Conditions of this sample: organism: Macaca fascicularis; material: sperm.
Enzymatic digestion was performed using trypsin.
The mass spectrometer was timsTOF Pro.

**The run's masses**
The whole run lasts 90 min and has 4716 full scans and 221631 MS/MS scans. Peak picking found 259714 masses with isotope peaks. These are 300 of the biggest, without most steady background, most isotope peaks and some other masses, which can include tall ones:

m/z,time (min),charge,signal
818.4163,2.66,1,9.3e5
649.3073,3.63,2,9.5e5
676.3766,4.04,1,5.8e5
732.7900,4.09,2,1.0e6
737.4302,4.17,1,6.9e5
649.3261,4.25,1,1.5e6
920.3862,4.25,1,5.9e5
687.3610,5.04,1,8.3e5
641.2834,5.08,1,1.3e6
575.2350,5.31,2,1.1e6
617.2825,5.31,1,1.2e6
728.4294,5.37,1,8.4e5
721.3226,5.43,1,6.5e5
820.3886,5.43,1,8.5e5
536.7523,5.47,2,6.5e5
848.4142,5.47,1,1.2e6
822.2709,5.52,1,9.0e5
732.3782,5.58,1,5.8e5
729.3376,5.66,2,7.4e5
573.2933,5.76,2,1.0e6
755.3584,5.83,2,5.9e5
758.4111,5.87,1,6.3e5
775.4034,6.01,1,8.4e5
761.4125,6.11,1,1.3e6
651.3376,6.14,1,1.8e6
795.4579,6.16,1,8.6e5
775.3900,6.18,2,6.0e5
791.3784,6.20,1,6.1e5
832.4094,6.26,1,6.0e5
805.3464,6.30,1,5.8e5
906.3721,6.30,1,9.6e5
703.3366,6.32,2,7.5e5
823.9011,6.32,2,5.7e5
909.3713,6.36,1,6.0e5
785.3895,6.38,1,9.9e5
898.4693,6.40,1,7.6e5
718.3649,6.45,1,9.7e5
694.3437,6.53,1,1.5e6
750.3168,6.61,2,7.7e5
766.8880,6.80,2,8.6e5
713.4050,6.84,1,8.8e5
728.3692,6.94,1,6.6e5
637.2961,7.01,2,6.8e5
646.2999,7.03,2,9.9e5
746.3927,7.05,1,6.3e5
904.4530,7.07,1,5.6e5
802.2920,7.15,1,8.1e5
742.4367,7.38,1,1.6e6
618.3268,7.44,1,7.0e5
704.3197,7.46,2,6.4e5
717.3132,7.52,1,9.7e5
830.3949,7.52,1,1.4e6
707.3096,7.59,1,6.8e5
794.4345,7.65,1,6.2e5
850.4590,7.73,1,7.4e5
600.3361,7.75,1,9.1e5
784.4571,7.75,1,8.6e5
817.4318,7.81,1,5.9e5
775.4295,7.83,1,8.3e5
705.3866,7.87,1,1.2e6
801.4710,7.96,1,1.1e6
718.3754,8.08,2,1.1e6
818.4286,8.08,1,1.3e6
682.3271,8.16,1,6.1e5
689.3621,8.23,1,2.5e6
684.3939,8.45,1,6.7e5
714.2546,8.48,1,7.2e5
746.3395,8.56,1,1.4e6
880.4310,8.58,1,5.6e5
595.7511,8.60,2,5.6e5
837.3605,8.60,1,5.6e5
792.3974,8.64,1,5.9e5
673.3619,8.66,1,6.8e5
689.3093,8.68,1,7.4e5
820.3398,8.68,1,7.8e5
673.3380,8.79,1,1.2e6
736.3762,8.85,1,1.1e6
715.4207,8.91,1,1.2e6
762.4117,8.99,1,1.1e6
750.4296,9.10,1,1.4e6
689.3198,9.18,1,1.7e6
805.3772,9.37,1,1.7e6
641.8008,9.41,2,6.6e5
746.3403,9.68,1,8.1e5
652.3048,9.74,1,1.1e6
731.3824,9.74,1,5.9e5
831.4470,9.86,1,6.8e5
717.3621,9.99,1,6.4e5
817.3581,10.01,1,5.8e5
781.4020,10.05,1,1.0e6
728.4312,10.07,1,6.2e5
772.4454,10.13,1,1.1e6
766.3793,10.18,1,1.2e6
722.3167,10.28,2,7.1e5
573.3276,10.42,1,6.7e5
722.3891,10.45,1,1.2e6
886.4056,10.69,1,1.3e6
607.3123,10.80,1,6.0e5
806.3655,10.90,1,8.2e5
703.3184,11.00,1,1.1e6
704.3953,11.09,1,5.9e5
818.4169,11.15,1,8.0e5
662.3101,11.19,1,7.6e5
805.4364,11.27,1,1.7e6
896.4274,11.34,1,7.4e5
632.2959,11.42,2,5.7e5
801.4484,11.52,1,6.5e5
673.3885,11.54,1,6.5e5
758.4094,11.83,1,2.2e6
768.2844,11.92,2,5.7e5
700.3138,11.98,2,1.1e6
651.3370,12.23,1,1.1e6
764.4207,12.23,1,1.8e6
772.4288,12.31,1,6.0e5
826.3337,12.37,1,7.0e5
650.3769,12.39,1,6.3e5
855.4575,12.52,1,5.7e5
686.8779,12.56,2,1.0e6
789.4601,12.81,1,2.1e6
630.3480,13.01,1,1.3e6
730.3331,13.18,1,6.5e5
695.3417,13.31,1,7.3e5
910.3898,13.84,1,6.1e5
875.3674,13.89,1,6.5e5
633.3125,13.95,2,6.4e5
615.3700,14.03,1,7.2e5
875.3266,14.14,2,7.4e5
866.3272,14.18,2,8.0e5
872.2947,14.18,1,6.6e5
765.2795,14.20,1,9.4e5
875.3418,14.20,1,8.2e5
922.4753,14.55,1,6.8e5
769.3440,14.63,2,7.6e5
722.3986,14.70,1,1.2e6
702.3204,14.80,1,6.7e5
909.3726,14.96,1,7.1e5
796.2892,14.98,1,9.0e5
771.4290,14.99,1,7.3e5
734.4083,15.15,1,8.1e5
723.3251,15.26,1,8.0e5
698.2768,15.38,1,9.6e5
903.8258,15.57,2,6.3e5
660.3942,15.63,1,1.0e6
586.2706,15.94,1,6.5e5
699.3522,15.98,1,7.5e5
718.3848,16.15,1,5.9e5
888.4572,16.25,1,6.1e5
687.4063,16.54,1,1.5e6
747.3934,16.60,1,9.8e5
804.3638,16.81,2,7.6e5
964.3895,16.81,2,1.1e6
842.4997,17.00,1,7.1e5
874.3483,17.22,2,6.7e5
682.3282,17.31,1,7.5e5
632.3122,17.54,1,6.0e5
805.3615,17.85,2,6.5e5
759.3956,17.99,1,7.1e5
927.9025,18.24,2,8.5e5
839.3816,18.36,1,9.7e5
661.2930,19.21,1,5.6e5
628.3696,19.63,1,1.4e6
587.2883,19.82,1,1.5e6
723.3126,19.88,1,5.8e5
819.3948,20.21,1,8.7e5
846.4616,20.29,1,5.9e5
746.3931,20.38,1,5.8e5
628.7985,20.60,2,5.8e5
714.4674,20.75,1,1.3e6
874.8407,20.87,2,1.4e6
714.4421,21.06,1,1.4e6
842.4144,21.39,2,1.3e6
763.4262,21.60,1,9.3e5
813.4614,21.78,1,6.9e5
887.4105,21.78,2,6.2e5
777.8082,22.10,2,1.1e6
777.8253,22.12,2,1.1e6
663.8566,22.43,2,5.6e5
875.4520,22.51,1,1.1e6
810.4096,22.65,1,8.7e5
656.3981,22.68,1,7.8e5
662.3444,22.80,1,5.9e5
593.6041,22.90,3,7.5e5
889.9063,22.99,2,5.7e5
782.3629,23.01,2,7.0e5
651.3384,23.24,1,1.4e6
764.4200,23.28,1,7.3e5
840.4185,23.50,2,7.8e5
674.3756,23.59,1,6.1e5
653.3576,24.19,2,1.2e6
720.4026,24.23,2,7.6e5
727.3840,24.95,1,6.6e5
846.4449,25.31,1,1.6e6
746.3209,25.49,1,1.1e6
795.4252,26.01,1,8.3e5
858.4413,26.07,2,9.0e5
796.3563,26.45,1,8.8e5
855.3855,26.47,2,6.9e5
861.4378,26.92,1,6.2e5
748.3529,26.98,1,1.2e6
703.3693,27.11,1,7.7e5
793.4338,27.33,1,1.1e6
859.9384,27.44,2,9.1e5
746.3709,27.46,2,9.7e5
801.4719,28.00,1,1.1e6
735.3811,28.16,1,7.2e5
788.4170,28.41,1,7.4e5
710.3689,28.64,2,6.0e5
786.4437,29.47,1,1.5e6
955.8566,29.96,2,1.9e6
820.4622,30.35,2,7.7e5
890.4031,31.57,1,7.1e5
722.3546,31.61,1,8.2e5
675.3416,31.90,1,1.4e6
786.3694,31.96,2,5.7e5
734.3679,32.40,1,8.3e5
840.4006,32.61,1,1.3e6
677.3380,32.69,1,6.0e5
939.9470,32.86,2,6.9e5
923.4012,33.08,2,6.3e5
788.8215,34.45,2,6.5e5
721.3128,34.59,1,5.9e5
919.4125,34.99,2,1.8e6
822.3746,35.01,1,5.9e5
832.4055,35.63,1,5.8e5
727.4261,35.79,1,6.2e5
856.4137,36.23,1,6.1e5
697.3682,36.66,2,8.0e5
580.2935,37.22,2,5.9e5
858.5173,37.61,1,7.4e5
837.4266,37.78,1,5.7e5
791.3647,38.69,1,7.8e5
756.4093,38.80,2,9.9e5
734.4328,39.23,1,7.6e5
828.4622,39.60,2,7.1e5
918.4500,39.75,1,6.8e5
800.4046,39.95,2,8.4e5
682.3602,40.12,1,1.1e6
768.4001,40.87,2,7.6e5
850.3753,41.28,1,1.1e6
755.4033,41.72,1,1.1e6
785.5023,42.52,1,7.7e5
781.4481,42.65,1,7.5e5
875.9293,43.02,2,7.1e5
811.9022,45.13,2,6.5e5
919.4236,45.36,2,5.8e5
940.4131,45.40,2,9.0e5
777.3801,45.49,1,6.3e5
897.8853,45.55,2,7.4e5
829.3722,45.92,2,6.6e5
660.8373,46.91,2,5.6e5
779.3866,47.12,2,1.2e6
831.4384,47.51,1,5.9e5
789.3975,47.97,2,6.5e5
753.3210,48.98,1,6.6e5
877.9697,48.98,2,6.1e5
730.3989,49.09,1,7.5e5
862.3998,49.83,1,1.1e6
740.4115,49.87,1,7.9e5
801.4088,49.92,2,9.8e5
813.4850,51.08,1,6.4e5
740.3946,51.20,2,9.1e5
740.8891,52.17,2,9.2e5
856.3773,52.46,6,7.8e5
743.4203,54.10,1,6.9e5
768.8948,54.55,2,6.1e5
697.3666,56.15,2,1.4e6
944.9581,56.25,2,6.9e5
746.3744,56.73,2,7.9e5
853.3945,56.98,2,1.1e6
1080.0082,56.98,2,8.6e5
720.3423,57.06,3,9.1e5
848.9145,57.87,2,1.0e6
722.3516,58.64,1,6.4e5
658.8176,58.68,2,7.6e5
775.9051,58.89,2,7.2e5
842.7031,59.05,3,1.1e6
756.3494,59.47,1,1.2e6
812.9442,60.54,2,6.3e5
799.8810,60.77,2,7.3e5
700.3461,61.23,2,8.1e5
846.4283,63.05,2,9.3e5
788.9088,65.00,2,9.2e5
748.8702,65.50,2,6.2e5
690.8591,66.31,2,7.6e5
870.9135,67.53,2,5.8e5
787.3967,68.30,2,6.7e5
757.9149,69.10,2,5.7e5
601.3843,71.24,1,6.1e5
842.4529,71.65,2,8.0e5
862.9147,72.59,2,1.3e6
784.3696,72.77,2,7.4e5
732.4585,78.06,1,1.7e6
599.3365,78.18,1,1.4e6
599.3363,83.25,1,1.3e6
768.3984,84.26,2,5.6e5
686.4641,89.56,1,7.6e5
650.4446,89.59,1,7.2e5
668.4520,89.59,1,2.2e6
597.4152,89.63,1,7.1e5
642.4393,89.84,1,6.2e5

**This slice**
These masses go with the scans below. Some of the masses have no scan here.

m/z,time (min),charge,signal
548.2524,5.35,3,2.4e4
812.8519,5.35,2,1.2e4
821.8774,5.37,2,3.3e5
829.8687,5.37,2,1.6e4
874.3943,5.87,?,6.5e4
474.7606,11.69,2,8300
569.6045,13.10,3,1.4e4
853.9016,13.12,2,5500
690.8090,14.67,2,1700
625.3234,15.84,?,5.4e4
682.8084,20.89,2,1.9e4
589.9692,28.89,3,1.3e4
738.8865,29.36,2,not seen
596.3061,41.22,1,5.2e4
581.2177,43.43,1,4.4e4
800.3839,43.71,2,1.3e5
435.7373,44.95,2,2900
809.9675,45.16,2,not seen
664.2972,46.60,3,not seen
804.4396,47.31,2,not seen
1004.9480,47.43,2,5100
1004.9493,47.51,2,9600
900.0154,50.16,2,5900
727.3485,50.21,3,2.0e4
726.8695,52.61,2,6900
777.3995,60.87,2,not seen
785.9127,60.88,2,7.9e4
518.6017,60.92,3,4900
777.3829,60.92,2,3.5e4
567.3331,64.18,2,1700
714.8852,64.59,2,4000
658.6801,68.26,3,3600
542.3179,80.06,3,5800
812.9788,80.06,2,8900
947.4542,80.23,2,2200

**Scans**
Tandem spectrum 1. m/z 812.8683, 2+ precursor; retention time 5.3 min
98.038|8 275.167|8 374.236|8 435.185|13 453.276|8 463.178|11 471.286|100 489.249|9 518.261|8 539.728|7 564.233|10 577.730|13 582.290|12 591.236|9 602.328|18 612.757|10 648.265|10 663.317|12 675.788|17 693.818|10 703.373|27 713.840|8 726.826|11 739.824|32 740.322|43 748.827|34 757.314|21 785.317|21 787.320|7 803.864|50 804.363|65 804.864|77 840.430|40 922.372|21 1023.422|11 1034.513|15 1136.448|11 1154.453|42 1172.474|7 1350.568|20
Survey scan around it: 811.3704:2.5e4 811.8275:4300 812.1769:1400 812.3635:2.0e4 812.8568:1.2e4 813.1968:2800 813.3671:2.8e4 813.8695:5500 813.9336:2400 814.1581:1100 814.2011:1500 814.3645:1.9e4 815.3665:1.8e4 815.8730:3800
Annotation: 275.167 y2, 374.236 y3, 471.286 y4, 602.328 y5, 703.373 y6, 840.430 y7, 489.249 y8++, 1034.513 y9, 663.317 y11++, 713.840 y12++, 463.178 b4, 591.236 b5, 648.265 b6, 785.317 b7, 922.372 b8, 1023.422 b9, 1154.453 b10, 577.730 b10++, 1350.568 b12, 675.788 b12++, 739.824 b13++, 453.276 y4-H2O, 1136.448 b10-H2O, 435.185 a4, 757.314 a7, 803.864 p-H2O++, 804.363 p-NH3++, 740.322 b13++ isotope, 804.864 p-NH3++ isotope
Best candidate: (-18.01)-ESTYQGHHTMPVQK
Assignment confidence: medium

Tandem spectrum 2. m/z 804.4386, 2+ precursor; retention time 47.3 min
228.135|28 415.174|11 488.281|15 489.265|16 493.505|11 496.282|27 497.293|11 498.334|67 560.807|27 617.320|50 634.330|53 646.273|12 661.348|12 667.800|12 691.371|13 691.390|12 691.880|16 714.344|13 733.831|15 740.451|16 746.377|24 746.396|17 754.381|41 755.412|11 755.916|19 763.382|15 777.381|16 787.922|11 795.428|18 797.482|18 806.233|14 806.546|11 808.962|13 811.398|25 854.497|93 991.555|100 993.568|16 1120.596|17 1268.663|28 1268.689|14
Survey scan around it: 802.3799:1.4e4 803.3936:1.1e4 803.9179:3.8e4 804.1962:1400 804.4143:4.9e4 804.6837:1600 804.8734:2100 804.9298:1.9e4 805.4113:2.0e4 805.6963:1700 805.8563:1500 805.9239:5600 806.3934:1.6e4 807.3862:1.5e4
Annotation: 498.334 y4, 740.451 y6, 797.482 y7, 854.497 y8, 991.555 y9, 496.282 y9++, 1120.596 y10, 560.807 y10++, 634.330 y11++, 228.135 b2, 488.281 b4, 617.320 b5, 754.381 b6, 811.398 b7, 746.396 y13-NH3++, 795.428 p-H2O++
Best candidate: VQIFEHGGLEPLIR
Assignment confidence: fairly high

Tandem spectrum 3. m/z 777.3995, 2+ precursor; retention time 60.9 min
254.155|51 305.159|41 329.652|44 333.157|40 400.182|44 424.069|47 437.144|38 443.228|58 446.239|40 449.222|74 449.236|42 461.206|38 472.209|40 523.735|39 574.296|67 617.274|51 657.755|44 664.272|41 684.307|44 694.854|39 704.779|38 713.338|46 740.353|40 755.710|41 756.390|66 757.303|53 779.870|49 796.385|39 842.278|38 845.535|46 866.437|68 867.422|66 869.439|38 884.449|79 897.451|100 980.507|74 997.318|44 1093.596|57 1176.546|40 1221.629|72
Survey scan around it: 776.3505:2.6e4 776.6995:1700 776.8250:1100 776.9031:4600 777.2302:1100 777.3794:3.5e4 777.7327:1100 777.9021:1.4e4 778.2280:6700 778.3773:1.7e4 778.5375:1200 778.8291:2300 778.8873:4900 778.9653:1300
Annotation: none made
Best candidate: no confident match

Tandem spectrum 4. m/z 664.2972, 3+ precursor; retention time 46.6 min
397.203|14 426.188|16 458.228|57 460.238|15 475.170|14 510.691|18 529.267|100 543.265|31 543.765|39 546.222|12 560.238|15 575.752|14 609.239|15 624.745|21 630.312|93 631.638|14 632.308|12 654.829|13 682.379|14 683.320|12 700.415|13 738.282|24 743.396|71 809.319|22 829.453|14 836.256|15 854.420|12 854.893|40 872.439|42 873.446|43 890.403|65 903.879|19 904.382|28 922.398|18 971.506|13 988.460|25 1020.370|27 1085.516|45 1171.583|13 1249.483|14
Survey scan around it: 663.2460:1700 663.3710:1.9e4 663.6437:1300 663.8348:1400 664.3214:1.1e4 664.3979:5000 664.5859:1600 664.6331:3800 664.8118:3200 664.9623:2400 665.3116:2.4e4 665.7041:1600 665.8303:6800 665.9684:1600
Annotation: 988.460 y8, 1085.516 y9, 543.265 y9++, 543.765 y9++ isotope
Best candidate: AGGGASTPYGSPFDTGYT(-18.01)FR
Assignment confidence: very low
Alternative assignments: AGGGASTPYGSPFDT(-18.01)GYTFR [very low]; AGGGASTPYGSPFD(-18.01)TGYTFR [very low]

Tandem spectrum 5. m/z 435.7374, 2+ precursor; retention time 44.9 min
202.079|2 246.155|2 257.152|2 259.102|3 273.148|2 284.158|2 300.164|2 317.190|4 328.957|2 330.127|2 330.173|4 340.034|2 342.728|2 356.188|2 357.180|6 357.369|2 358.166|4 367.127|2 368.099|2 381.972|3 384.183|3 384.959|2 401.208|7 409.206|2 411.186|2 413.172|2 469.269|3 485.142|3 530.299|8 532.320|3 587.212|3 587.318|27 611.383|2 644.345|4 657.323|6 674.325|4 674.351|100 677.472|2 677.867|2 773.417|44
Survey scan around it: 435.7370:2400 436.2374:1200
Annotation: 246.155 y2, 317.190 y3, 530.299 y6, 587.318 y7, 674.351 y8, 773.417 y9, 284.158 b3, 300.164 y3-NH3, 657.323 y8-NH3, 202.079 int(SGG)
Best candidate: PVSGGVGAAR
Assignment confidence: high

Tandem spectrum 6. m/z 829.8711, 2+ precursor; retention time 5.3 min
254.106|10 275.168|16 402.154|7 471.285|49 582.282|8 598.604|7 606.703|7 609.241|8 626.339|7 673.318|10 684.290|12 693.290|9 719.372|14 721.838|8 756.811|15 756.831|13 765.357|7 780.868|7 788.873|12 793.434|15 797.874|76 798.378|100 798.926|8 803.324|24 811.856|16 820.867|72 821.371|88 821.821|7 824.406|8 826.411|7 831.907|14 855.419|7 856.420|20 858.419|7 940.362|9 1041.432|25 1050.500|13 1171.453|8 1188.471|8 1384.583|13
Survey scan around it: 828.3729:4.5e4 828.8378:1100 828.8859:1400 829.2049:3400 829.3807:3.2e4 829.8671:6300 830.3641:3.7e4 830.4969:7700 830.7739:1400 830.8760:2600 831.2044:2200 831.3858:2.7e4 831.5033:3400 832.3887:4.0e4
Annotation: 275.168 y2, 471.285 y4, 719.372 y6, 856.420 y7, 1050.500 y9, 721.838 y12++, 765.357 y13++, 609.241 b5, 803.324 b7, 1041.432 b9, 1188.471 b10, 1384.583 b12, 756.831 b13++, 1171.453 b10-NH3, 684.290 b12-NH3++, 797.874 p-CH4SO++, 820.867 p-H2O++, 821.371 p-NH3++, 798.378 p-CH4SO++ isotope
Best candidate: ESTYQGHHTM(+15.99)PVQK
Assignment confidence: high

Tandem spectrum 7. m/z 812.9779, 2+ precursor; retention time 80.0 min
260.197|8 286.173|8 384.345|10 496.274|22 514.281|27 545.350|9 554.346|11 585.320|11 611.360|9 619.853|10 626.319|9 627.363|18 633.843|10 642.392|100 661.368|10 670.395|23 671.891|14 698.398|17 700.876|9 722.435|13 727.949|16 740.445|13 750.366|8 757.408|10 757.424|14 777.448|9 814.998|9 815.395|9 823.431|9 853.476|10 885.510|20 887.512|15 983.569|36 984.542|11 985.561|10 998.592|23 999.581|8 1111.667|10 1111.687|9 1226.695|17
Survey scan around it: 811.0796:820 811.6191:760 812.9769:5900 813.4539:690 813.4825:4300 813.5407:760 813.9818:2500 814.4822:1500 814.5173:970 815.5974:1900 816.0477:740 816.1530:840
Annotation: 260.197 y2, 642.392 y5, 757.424 y6, 885.510 y7, 998.592 y8, 1111.687 y9, 1226.695 y10, 670.395 y11++, 777.448 y13++, 286.173 b3, 514.281 b5, 627.363 b6, 740.445 b7, 983.569 b9, 633.843 b11++, 496.274 b5-H2O, 722.435 b7-H2O
Best candidate: ATILDIIKDPWVLK
Assignment confidence: high

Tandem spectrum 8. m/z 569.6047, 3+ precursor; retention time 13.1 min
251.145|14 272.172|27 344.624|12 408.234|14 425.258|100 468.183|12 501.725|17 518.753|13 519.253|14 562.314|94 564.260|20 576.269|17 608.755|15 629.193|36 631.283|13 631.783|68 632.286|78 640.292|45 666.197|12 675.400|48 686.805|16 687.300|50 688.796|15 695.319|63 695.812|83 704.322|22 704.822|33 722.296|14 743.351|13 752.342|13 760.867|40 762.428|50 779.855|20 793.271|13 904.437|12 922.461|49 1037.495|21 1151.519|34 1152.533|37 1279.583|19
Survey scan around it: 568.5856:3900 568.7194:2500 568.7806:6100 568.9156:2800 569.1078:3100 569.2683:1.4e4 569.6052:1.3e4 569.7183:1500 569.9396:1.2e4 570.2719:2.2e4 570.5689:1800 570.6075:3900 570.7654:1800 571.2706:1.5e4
Annotation: 425.258 y3, 562.314 y4, 675.400 y5, 762.428 y6, 922.461 y7, 518.753 y8++, 1151.519 y9, 576.269 y9++, 1279.583 y10, 640.292 y10++, 704.322 y11++, 760.867 y12++, 408.234 y3-NH3, 904.437 y7-H2O, 631.283 y10-H2O++, 631.783 y10-NH3++, 695.319 y11-H2O++, 695.812 y11-NH3++, 752.342 y12-NH3++, 272.172 a2, 251.145 int(LH), 519.253 y8++ isotope, 632.286 y10-NH3++ isotope, 704.822 y11++ isotope
Best candidate: WLQQDNC(+57.02)SLHHLR
Assignment confidence: high

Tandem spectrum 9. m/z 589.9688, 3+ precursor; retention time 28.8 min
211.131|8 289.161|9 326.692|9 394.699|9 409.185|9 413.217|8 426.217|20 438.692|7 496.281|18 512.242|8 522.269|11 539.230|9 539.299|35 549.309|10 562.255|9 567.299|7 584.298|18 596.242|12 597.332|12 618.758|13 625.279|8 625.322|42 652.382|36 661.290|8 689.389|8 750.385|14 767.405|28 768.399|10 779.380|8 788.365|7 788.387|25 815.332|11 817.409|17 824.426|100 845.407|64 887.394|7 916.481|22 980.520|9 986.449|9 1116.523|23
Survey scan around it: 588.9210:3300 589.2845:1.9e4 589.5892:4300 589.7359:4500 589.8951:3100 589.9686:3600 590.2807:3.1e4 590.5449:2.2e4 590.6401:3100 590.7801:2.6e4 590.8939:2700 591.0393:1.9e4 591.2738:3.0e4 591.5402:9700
Annotation: 289.161 y2, 426.217 y3, 539.299 y4, 652.382 y5, 326.692 y5++, 767.405 y6, 824.426 y7, 980.520 y9, 496.281 b4, 625.322 b5, 788.387 b6, 394.699 b6++, 845.407 b7, 1116.523 b10, 409.185 y3-NH3, 522.269 y4-NH3, 750.385 y6-NH3, 597.332 a5, 817.409 a7, 584.298 p-NH3+++, 512.242 int(RPEE)
Best candidate: LRPEEYGVGDLIHNR
Assignment confidence: high

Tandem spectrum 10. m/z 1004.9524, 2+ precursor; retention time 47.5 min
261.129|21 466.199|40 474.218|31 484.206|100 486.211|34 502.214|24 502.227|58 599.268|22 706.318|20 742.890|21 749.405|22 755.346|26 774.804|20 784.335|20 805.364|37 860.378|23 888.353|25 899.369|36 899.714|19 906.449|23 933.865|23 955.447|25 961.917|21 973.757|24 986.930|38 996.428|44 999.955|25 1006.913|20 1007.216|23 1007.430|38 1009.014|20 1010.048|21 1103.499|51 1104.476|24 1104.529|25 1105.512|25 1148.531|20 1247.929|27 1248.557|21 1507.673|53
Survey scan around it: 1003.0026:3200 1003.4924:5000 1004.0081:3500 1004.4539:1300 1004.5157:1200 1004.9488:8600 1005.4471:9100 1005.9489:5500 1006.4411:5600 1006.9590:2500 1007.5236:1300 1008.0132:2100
Annotation: 1103.499 y9, 1507.673 y13, 502.227 b7, 599.268 b8, 484.206 b7-H2O, 996.428 p-NH3++
Best candidate: AGGGASTPYGSPFDTGYTFR
Assignment confidence: low

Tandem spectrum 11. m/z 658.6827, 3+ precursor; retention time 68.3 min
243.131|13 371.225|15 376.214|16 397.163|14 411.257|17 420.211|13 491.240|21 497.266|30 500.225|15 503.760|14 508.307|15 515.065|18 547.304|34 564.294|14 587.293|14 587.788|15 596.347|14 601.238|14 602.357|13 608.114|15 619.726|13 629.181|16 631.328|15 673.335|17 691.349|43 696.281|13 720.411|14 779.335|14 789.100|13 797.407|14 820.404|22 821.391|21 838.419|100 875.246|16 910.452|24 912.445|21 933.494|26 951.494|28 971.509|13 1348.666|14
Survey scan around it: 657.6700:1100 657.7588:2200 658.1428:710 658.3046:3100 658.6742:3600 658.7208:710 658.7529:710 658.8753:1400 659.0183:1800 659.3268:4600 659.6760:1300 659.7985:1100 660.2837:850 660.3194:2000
Annotation: 376.214 y3, 491.240 y4, 691.349 y6, 838.419 y7, 951.494 y8, 497.266 b5, 910.452 b9, 820.404 y7-H2O, 821.391 y7-NH3, 933.494 y8-H2O, 411.257 int(T(-18.01)TII)
Best candidate: QAT(-18.01)TIIADNIIFLSDQTK
Assignment confidence: very low
Alternative assignments: QATT(-18.01)IIADNIIFLSDQTK [very low]; QATTIIAD(-18.01)NIIFLSDQTK [very low]

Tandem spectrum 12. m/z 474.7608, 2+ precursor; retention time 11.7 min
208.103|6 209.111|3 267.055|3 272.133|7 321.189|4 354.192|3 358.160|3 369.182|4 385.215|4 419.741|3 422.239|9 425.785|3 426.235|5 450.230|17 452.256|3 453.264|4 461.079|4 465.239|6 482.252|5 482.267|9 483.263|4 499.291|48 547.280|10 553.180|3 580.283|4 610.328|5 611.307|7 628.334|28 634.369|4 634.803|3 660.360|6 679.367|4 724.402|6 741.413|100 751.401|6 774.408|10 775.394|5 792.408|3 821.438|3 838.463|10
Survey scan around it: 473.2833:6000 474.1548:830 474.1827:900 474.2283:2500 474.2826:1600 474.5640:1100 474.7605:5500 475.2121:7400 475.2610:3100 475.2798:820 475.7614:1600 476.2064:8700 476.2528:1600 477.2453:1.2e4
Annotation: none made
Best candidate: unknown

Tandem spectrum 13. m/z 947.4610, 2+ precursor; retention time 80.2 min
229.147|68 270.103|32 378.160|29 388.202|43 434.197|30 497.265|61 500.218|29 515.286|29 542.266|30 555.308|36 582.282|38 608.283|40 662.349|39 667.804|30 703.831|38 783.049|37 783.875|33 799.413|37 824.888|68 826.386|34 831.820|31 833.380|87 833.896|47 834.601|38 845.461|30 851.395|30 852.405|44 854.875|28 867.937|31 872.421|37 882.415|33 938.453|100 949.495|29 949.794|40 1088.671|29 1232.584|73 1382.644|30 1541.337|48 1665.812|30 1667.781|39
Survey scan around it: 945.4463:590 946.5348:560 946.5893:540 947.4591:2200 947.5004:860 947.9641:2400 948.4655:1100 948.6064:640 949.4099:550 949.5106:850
Annotation: 515.286 y5, 662.349 y6, 852.405 b7, 1232.584 b11, 1665.812 b15, 497.265 y5-H2O, 824.888 b15-NH3++, 938.453 p-H2O++
Best candidate: DVVFDYLHATAFQGTPL
Assignment confidence: low

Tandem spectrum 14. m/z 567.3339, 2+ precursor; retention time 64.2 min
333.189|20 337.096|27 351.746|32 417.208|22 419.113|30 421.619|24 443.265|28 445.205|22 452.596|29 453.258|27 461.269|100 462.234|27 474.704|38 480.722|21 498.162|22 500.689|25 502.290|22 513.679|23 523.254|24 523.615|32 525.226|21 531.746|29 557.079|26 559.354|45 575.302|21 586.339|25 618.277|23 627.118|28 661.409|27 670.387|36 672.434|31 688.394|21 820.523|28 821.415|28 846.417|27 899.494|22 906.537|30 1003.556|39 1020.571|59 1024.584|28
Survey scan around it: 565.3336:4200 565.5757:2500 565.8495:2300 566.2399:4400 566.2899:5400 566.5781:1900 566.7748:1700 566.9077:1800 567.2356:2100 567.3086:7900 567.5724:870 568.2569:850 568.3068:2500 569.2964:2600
Annotation: 333.189 y2, 559.354 y4, 672.434 y5, 906.537 y7, 1020.571 y8, 462.234 b4, 575.302 b5, 688.394 b6, 1003.556 y8-NH3, 445.205 b4-NH3, 670.387 b6-H2O, 461.269 int(SFII)
Best candidate: INSFIILWK
Assignment confidence: fairly high

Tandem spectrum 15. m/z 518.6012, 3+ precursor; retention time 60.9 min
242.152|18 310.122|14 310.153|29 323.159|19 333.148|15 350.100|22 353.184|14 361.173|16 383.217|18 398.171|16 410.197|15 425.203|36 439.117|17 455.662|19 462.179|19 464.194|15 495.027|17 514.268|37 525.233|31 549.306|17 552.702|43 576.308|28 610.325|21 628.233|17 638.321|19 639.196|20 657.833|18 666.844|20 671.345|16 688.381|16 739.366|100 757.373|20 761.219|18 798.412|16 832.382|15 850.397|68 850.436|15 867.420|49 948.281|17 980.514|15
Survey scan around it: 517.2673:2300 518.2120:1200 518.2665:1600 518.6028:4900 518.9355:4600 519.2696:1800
Annotation: none made
Best candidate: none found

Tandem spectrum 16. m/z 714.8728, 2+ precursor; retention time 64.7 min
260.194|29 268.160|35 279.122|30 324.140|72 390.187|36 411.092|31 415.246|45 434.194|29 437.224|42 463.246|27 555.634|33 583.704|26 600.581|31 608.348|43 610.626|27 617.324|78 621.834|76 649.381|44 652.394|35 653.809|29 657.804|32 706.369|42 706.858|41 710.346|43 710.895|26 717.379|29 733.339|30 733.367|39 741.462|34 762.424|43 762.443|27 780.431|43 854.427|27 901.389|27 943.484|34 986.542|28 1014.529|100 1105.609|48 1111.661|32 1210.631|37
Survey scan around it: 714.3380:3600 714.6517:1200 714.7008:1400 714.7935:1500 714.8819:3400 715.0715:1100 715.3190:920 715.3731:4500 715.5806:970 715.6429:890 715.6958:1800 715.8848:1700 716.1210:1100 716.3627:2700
Annotation: 260.194 y2, 649.381 y5, 1105.609 y9, 621.834 y10++, 324.140 b2, 437.224 b3, 706.369 p-NH3++
Best candidate: WHLDEVFLELK
Assignment confidence: high

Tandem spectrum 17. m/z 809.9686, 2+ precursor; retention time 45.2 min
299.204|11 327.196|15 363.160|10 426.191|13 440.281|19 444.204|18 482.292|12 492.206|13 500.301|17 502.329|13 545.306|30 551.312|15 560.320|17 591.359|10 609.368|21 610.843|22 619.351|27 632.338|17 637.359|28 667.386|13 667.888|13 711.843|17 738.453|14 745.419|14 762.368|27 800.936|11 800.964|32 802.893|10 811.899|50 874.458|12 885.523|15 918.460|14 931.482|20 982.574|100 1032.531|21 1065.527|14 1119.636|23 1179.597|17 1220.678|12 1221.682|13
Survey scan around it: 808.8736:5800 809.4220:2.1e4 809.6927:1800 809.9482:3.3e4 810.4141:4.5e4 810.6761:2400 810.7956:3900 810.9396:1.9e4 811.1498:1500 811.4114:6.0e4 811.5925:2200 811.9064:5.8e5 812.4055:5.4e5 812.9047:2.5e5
Annotation: 502.329 y4, 738.453 y6, 885.523 y7, 982.574 y8, 1119.636 y9, 560.320 y9++, 1220.678 y10, 610.843 y10++, 667.386 y11++, 500.301 b5, 637.359 b6, 551.312 y9-H2O++, 482.292 b5-H2O, 619.351 b6-H2O, 609.368 a6, 800.964 p-H2O++, 667.888 y11++ isotope, 1221.682 y10 isotope
Best candidate: ATLITHPFHVITLR
Assignment confidence: high

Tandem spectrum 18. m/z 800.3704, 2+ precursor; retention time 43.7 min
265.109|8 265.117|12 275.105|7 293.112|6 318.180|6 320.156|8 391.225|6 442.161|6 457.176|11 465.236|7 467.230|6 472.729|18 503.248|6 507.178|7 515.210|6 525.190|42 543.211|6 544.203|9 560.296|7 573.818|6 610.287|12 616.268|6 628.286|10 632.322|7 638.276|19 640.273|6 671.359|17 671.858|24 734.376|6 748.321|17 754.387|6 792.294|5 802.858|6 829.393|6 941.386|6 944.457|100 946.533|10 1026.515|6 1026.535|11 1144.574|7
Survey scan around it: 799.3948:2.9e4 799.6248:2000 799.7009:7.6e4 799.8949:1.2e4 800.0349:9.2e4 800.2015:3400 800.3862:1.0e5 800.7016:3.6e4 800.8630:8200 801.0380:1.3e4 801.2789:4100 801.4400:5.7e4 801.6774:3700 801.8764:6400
Annotation: 944.457 y8, 472.729 y8++, 1144.574 y10, 293.112 b2, 543.211 b4, 829.393 y7-H2O, 275.105 b2-H2O, 525.190 b4-H2O, 638.276 b5-H2O, 265.117 a2, 515.210 a4
Best candidate: EYYSIPVMEFHGK
Assignment confidence: fairly high

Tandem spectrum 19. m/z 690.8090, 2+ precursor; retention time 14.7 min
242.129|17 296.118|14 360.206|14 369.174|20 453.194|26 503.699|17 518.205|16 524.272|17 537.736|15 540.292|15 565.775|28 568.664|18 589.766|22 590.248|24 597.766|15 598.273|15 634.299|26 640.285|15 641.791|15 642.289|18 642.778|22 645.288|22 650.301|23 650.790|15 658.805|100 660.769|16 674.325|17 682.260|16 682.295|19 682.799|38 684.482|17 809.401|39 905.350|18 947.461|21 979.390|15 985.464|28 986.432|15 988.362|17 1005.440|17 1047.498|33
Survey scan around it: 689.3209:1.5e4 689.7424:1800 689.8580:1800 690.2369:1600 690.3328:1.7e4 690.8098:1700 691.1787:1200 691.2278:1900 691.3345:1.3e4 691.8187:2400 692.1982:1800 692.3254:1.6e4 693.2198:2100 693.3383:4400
Annotation: 809.401 y7, 1047.498 y9, 597.766 y10++, 905.350 b7, 503.699 b8++, 565.775 y10-CH4SO++, 658.805 p-CH4SO++, 682.295 p-NH3++, 598.273 y10++ isotope
Best candidate: WM(+15.99)THGEFTVEK
Assignment confidence: high

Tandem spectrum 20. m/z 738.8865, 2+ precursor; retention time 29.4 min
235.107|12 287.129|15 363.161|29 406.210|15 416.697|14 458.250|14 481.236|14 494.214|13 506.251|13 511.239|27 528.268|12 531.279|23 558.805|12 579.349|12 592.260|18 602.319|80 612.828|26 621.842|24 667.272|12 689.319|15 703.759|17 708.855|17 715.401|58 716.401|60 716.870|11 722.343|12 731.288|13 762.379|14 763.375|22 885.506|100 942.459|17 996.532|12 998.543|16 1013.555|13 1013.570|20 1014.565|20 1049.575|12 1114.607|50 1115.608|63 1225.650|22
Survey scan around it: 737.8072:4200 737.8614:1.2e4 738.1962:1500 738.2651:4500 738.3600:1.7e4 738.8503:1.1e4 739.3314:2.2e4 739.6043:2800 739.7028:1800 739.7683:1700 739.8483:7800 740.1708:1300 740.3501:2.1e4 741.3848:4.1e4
Annotation: 531.279 y4, 602.319 y5, 715.401 y6, 885.506 y8, 1013.570 y9, 1114.607 y10, 621.842 y11++, 235.107 b2, 363.161 b3, 592.260 b5, 762.379 b7, 996.532 y9-NH3, 1225.650 y11-NH3, 612.828 y11-H2O++, 1014.565 y9 isotope, 1115.608 y10 isotope
Best candidate: AYQTQGLLAQEVR
Assignment confidence: high

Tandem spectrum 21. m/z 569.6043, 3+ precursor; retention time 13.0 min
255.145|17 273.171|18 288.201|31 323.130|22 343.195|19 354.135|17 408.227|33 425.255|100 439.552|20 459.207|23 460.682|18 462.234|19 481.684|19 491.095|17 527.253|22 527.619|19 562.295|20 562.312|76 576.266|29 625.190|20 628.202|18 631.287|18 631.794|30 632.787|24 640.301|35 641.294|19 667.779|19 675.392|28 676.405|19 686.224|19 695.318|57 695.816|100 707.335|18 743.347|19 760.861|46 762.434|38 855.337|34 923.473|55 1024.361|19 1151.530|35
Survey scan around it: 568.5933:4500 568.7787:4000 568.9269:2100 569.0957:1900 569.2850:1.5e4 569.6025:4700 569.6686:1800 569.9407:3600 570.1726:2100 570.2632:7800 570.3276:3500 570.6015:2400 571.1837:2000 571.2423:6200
The same precursor as scan 8 and at about the same time. Recurring here: scan 8's y3, y4, y5, y6, y9, y9++, y10++ and y12++.
Annotation: 288.201 y2, 425.255 y3, 562.312 y4, 675.392 y5, 762.434 y6, 1151.530 y9, 576.266 y9++, 640.301 y10++, 760.861 y12++, 408.227 y3-NH3, 631.287 y10-H2O++, 631.794 y10-NH3++, 695.318 y11-H2O++, 695.816 y11-NH3++, 632.787 b10-H2O++
Best candidate: WLQQDNC(+57.02)SLHHLR
Assignment confidence: high

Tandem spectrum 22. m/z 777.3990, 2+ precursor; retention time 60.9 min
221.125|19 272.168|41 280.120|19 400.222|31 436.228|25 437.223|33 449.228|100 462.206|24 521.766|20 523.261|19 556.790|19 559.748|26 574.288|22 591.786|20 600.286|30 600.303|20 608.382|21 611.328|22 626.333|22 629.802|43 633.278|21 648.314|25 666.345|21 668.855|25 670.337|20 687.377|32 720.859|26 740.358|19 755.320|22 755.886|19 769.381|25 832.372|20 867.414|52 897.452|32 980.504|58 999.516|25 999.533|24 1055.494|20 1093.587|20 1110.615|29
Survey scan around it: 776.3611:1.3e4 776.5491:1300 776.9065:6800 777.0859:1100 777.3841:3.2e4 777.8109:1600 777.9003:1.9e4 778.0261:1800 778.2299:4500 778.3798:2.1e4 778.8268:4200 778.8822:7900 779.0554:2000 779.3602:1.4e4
Annotation: 272.168 y2, 400.222 y3, 867.414 y7, 980.504 y8, 1093.587 y9, 611.328 y10++, 574.288 b5, 687.377 b6, 666.345 y11-H2O++, 670.337 b6-NH3
Best candidate: GFQQLLQELN(-17.03)QPR
Assignment confidence: low
Alternative assignments: GFQQLLQ(-17.03)ELNQPR [very low]; GFQQLLQELNQ(-17.03)PR [very low]

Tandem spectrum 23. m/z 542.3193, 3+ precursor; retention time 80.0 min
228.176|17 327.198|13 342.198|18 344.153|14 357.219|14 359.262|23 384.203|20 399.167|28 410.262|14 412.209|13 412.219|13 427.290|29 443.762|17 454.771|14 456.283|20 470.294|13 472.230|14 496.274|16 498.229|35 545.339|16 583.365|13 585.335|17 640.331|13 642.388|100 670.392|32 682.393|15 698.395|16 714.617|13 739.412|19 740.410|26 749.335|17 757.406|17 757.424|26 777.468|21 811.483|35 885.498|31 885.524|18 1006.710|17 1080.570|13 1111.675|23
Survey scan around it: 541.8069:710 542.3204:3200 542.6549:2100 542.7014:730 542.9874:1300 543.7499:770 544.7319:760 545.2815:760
The same neutral mass as scan 7, in a different charge state and at about the same time. Recurring here: that scan's y5, y6, y7, y9 and y11++.
Annotation: 359.262 y3, 545.339 y4, 642.388 y5, 757.424 y6, 885.524 y7, 1111.675 y9, 670.392 y11++, 777.468 y13++, 739.412 y6-H2O, 740.410 y6-NH3, 496.274 b5-H2O, 342.198 int(ILD), 470.294 int(DIIK), 498.229 int(DPWV)
Best candidate: ATILDIIKDPWVLK
Assignment confidence: high

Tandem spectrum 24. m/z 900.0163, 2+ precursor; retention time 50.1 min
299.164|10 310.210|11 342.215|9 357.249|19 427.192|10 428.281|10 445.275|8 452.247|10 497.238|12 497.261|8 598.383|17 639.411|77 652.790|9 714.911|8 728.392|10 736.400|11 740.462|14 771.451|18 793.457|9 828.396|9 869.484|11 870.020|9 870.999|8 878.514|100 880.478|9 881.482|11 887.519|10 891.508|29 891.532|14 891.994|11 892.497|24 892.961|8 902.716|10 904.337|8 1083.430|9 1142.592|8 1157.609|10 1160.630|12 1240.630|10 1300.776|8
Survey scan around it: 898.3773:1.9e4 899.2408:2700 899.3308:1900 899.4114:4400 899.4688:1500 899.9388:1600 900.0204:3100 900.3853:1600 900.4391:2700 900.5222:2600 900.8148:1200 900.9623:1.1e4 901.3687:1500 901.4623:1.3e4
Annotation: none made
Best candidate: none found

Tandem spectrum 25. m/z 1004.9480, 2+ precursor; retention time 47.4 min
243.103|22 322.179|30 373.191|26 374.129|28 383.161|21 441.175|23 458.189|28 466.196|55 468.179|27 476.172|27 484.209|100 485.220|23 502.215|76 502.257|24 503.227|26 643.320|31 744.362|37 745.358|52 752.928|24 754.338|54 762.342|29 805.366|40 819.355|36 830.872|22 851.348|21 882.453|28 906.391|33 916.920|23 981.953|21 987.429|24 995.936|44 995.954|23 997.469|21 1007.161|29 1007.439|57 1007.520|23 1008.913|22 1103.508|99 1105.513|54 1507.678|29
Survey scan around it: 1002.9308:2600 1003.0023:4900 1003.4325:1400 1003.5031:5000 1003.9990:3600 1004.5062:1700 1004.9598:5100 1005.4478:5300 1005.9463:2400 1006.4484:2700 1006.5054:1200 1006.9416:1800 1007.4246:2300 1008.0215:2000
Annotation: 322.179 y2, 643.320 y5, 744.362 y6, 1103.508 y9, 1507.678 y13, 754.338 y13++, 243.103 b4, 502.215 b7, 762.342 b9, 819.355 b10, 906.391 b11, 383.161 b6-H2O, 484.209 b7-H2O, 995.954 p-H2O++
Best candidate: AGGGASTPYGSPFDTGYTFR
Assignment confidence: fairly high

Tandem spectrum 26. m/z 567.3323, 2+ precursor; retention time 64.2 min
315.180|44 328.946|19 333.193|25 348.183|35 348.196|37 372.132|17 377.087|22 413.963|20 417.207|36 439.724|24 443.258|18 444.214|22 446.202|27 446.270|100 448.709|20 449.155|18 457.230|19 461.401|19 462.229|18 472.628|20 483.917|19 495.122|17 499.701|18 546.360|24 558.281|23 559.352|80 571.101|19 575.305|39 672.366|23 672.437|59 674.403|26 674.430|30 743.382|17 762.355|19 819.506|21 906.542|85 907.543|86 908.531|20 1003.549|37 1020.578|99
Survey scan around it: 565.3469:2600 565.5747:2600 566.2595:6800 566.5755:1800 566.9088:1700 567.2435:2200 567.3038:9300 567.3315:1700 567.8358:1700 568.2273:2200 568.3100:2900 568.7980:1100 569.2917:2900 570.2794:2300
Same precursor as scan 14 and at about the same time. The peaks in common include scan 14's b4, b5, y2, y4, y5, y7 and y8.
Annotation: 333.193 y2, 446.270 y3, 559.352 y4, 672.437 y5, 819.506 y6, 906.542 y7, 1020.578 y8, 462.229 b4, 575.305 b5, 315.180 y2-H2O, 1003.549 y8-NH3, 444.214 b4-H2O, 558.281 b5-NH3, 907.543 y7 isotope
Best candidate: INSFIILWK
Assignment confidence: high

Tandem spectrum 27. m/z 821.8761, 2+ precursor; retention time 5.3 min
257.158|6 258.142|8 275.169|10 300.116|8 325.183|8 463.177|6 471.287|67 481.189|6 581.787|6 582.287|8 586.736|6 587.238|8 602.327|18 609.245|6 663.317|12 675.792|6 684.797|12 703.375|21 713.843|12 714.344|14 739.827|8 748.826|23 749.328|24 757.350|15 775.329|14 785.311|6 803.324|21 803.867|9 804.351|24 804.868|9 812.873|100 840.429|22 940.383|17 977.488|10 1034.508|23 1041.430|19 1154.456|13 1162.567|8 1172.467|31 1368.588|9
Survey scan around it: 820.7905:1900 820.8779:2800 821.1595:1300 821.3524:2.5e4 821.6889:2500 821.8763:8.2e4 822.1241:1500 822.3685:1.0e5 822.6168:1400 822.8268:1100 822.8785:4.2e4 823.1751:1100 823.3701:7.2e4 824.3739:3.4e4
Relative to scan 6, the neutral mass is about 15.99 Da lighter. Recurring here: scan 6's b5, b7, b9, y2 and y4. Moved by the same mass, divided by the ion's charge: that scan's b10 to 1172.467, b12 to 1368.588, b13++ to 748.826, y6 to 703.375, y7 to 840.429.
Annotation: 275.169 y2, 471.287 y4, 602.327 y5, 703.375 y6, 840.429 y7, 977.488 y8, 1034.508 y9, 1162.567 y10, 581.787 y10++, 663.317 y11++, 713.843 y12++, 757.350 y13++, 481.189 b4, 609.245 b5, 803.324 b7, 940.383 b8, 1041.430 b9, 1172.467 b10, 586.736 b10++, 1368.588 b12, 684.797 b12++, 748.826 b13++, 257.158 y2-H2O, 258.142 y2-NH3, 300.116 b3-H2O, 463.177 b4-H2O, 785.311 b7-H2O, 1154.456 b10-H2O, 675.792 b12-H2O++, 739.827 b13-H2O++, 775.329 a7, 812.873 p-H2O++, 325.183 int(PVQ), 582.287 y10++ isotope, 587.238 b10++ isotope, 714.344 y12++ isotope, 749.328 b13++ isotope
Best candidate: ESTYQGHHTMPVQK
Assignment confidence: high

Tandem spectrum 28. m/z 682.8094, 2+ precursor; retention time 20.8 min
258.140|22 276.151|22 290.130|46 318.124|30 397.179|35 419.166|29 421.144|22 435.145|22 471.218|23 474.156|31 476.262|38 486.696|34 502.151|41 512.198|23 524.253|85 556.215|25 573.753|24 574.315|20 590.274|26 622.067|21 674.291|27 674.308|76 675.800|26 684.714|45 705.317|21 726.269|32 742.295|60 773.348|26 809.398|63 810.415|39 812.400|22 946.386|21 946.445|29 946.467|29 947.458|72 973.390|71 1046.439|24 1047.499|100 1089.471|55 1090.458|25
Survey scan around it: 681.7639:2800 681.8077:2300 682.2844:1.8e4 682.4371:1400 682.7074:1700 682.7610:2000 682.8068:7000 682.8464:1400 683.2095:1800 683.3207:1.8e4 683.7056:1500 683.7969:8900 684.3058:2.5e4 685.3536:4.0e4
Annotation: 276.151 y2, 476.262 y4, 809.398 y7, 946.445 y8, 1047.499 y9, 524.253 y9++, 318.124 b2, 419.166 b3, 742.295 b6, 1089.471 b9, 258.140 y2-H2O, 486.696 b8-H2O++, 290.130 a2, 674.308 p-NH3++
Best candidate: WMTHGEFTVEK
Assignment confidence: high

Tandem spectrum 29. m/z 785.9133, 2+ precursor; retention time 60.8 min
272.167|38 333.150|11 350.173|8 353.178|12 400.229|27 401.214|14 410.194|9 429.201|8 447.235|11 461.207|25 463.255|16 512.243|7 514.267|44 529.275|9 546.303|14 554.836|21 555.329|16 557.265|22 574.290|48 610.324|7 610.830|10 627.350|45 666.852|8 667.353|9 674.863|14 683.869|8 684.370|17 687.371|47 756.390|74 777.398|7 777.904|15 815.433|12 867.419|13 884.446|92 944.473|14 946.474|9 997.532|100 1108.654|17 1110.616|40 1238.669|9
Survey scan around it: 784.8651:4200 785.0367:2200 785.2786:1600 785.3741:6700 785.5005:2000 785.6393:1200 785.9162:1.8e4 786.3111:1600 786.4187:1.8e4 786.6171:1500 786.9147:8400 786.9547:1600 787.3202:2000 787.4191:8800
Annotation: 272.167 y2, 400.229 y3, 514.267 y4, 627.350 y5, 756.390 y6, 884.446 y7, 997.532 y8, 1110.616 y9, 1238.669 y10, 683.869 y11++, 333.150 b3, 461.207 b4, 574.290 b5, 687.371 b6, 815.433 b7, 944.473 b8, 610.324 y5-NH3, 867.419 y7-NH3, 610.830 y10-H2O++, 674.863 y11-H2O++, 557.265 b5-NH3, 777.398 p-NH3++
Best candidate: GFQQLLQELNQPR
Assignment confidence: high

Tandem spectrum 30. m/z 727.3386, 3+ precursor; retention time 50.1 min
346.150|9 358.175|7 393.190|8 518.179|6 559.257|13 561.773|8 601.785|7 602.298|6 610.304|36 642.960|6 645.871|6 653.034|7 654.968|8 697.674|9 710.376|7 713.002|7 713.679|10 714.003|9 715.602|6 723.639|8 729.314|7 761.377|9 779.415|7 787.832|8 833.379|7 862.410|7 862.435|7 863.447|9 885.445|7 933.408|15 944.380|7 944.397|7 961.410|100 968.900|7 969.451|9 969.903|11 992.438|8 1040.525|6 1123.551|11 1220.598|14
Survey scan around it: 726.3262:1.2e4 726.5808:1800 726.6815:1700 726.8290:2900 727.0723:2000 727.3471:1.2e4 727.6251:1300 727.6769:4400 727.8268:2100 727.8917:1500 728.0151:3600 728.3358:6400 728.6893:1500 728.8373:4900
Annotation: none made
Best candidate: no reliable match

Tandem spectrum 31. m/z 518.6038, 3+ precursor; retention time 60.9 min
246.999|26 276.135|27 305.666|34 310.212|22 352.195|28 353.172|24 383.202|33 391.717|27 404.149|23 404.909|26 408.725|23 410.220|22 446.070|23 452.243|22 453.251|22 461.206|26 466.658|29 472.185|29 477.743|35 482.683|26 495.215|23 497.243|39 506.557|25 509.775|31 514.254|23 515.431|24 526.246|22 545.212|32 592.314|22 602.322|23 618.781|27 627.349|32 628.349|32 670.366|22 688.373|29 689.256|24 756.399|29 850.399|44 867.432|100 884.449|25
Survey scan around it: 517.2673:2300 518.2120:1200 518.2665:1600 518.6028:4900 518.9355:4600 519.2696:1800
Annotation: none made
Best candidate: no reliable match

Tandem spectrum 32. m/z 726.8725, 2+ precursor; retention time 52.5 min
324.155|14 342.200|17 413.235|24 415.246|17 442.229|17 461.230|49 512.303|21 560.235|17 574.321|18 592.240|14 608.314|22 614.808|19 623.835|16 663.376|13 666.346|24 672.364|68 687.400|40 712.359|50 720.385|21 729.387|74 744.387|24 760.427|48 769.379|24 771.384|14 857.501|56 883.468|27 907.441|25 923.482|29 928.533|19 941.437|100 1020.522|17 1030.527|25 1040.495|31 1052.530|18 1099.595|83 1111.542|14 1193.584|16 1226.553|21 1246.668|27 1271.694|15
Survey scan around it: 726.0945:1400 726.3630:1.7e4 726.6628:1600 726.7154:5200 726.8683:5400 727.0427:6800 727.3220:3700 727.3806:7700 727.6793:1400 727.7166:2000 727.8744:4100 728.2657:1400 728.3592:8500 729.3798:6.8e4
Annotation: 608.314 y5, 941.437 y8, 1111.542 y10, 342.200 b3, 413.235 b4, 512.303 b5
Best candidate: LLDAVGEFGTFQR
Assignment confidence: medium

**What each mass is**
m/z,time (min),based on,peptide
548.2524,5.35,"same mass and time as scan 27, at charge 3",ESTYQGHHTMPVQK
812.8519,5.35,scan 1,(-18.01)-ESTYQGHHTMPVQK (uncertain)
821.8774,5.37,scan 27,ESTYQGHHTMPVQK
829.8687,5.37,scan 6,ESTYQGHHTM(+15.99)PVQK
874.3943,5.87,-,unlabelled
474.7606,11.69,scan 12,unlabelled
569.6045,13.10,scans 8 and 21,WLQQDNC(+57.02)SLHHLR
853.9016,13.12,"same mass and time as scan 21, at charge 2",WLQQDNC(+57.02)SLHHLR
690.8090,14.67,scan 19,WM(+15.99)THGEFTVEK
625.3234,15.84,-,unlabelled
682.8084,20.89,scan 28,WMTHGEFTVEK
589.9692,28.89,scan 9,LRPEEYGVGDLIHNR
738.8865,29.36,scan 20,AYQTQGLLAQEVR
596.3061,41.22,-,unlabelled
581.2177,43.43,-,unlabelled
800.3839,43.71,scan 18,EYYSIPVMEFHGK
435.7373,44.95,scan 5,PVSGGVGAAR
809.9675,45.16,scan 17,ATLITHPFHVITLR
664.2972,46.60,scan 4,AGGGASTPYGSPFDTGYT(-18.01)FR (only a guess)
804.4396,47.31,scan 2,VQIFEHGGLEPLIR
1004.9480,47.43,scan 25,AGGGASTPYGSPFDTGYTFR
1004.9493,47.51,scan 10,AGGGASTPYGSPFDTGYTFR (uncertain)
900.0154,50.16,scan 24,unlabelled
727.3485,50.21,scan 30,unlabelled
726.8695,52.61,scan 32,LLDAVGEFGTFQR (uncertain)
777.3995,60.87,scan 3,unlabelled
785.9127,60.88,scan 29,GFQQLLQELNQPR
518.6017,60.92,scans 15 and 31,unlabelled
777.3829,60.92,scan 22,GFQQLLQELN(-17.03)QPR (only a guess)
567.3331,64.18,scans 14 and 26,INSFIILWK
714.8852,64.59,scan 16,WHLDEVFLELK
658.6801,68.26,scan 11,QAT(-18.01)TIIADNIIFLSDQTK (only a guess)
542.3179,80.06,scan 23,ATILDIIKDPWVLK
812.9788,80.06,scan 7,ATILDIIKDPWVLK
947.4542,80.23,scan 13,DVVFDYLHATAFQGTPL (only a guess)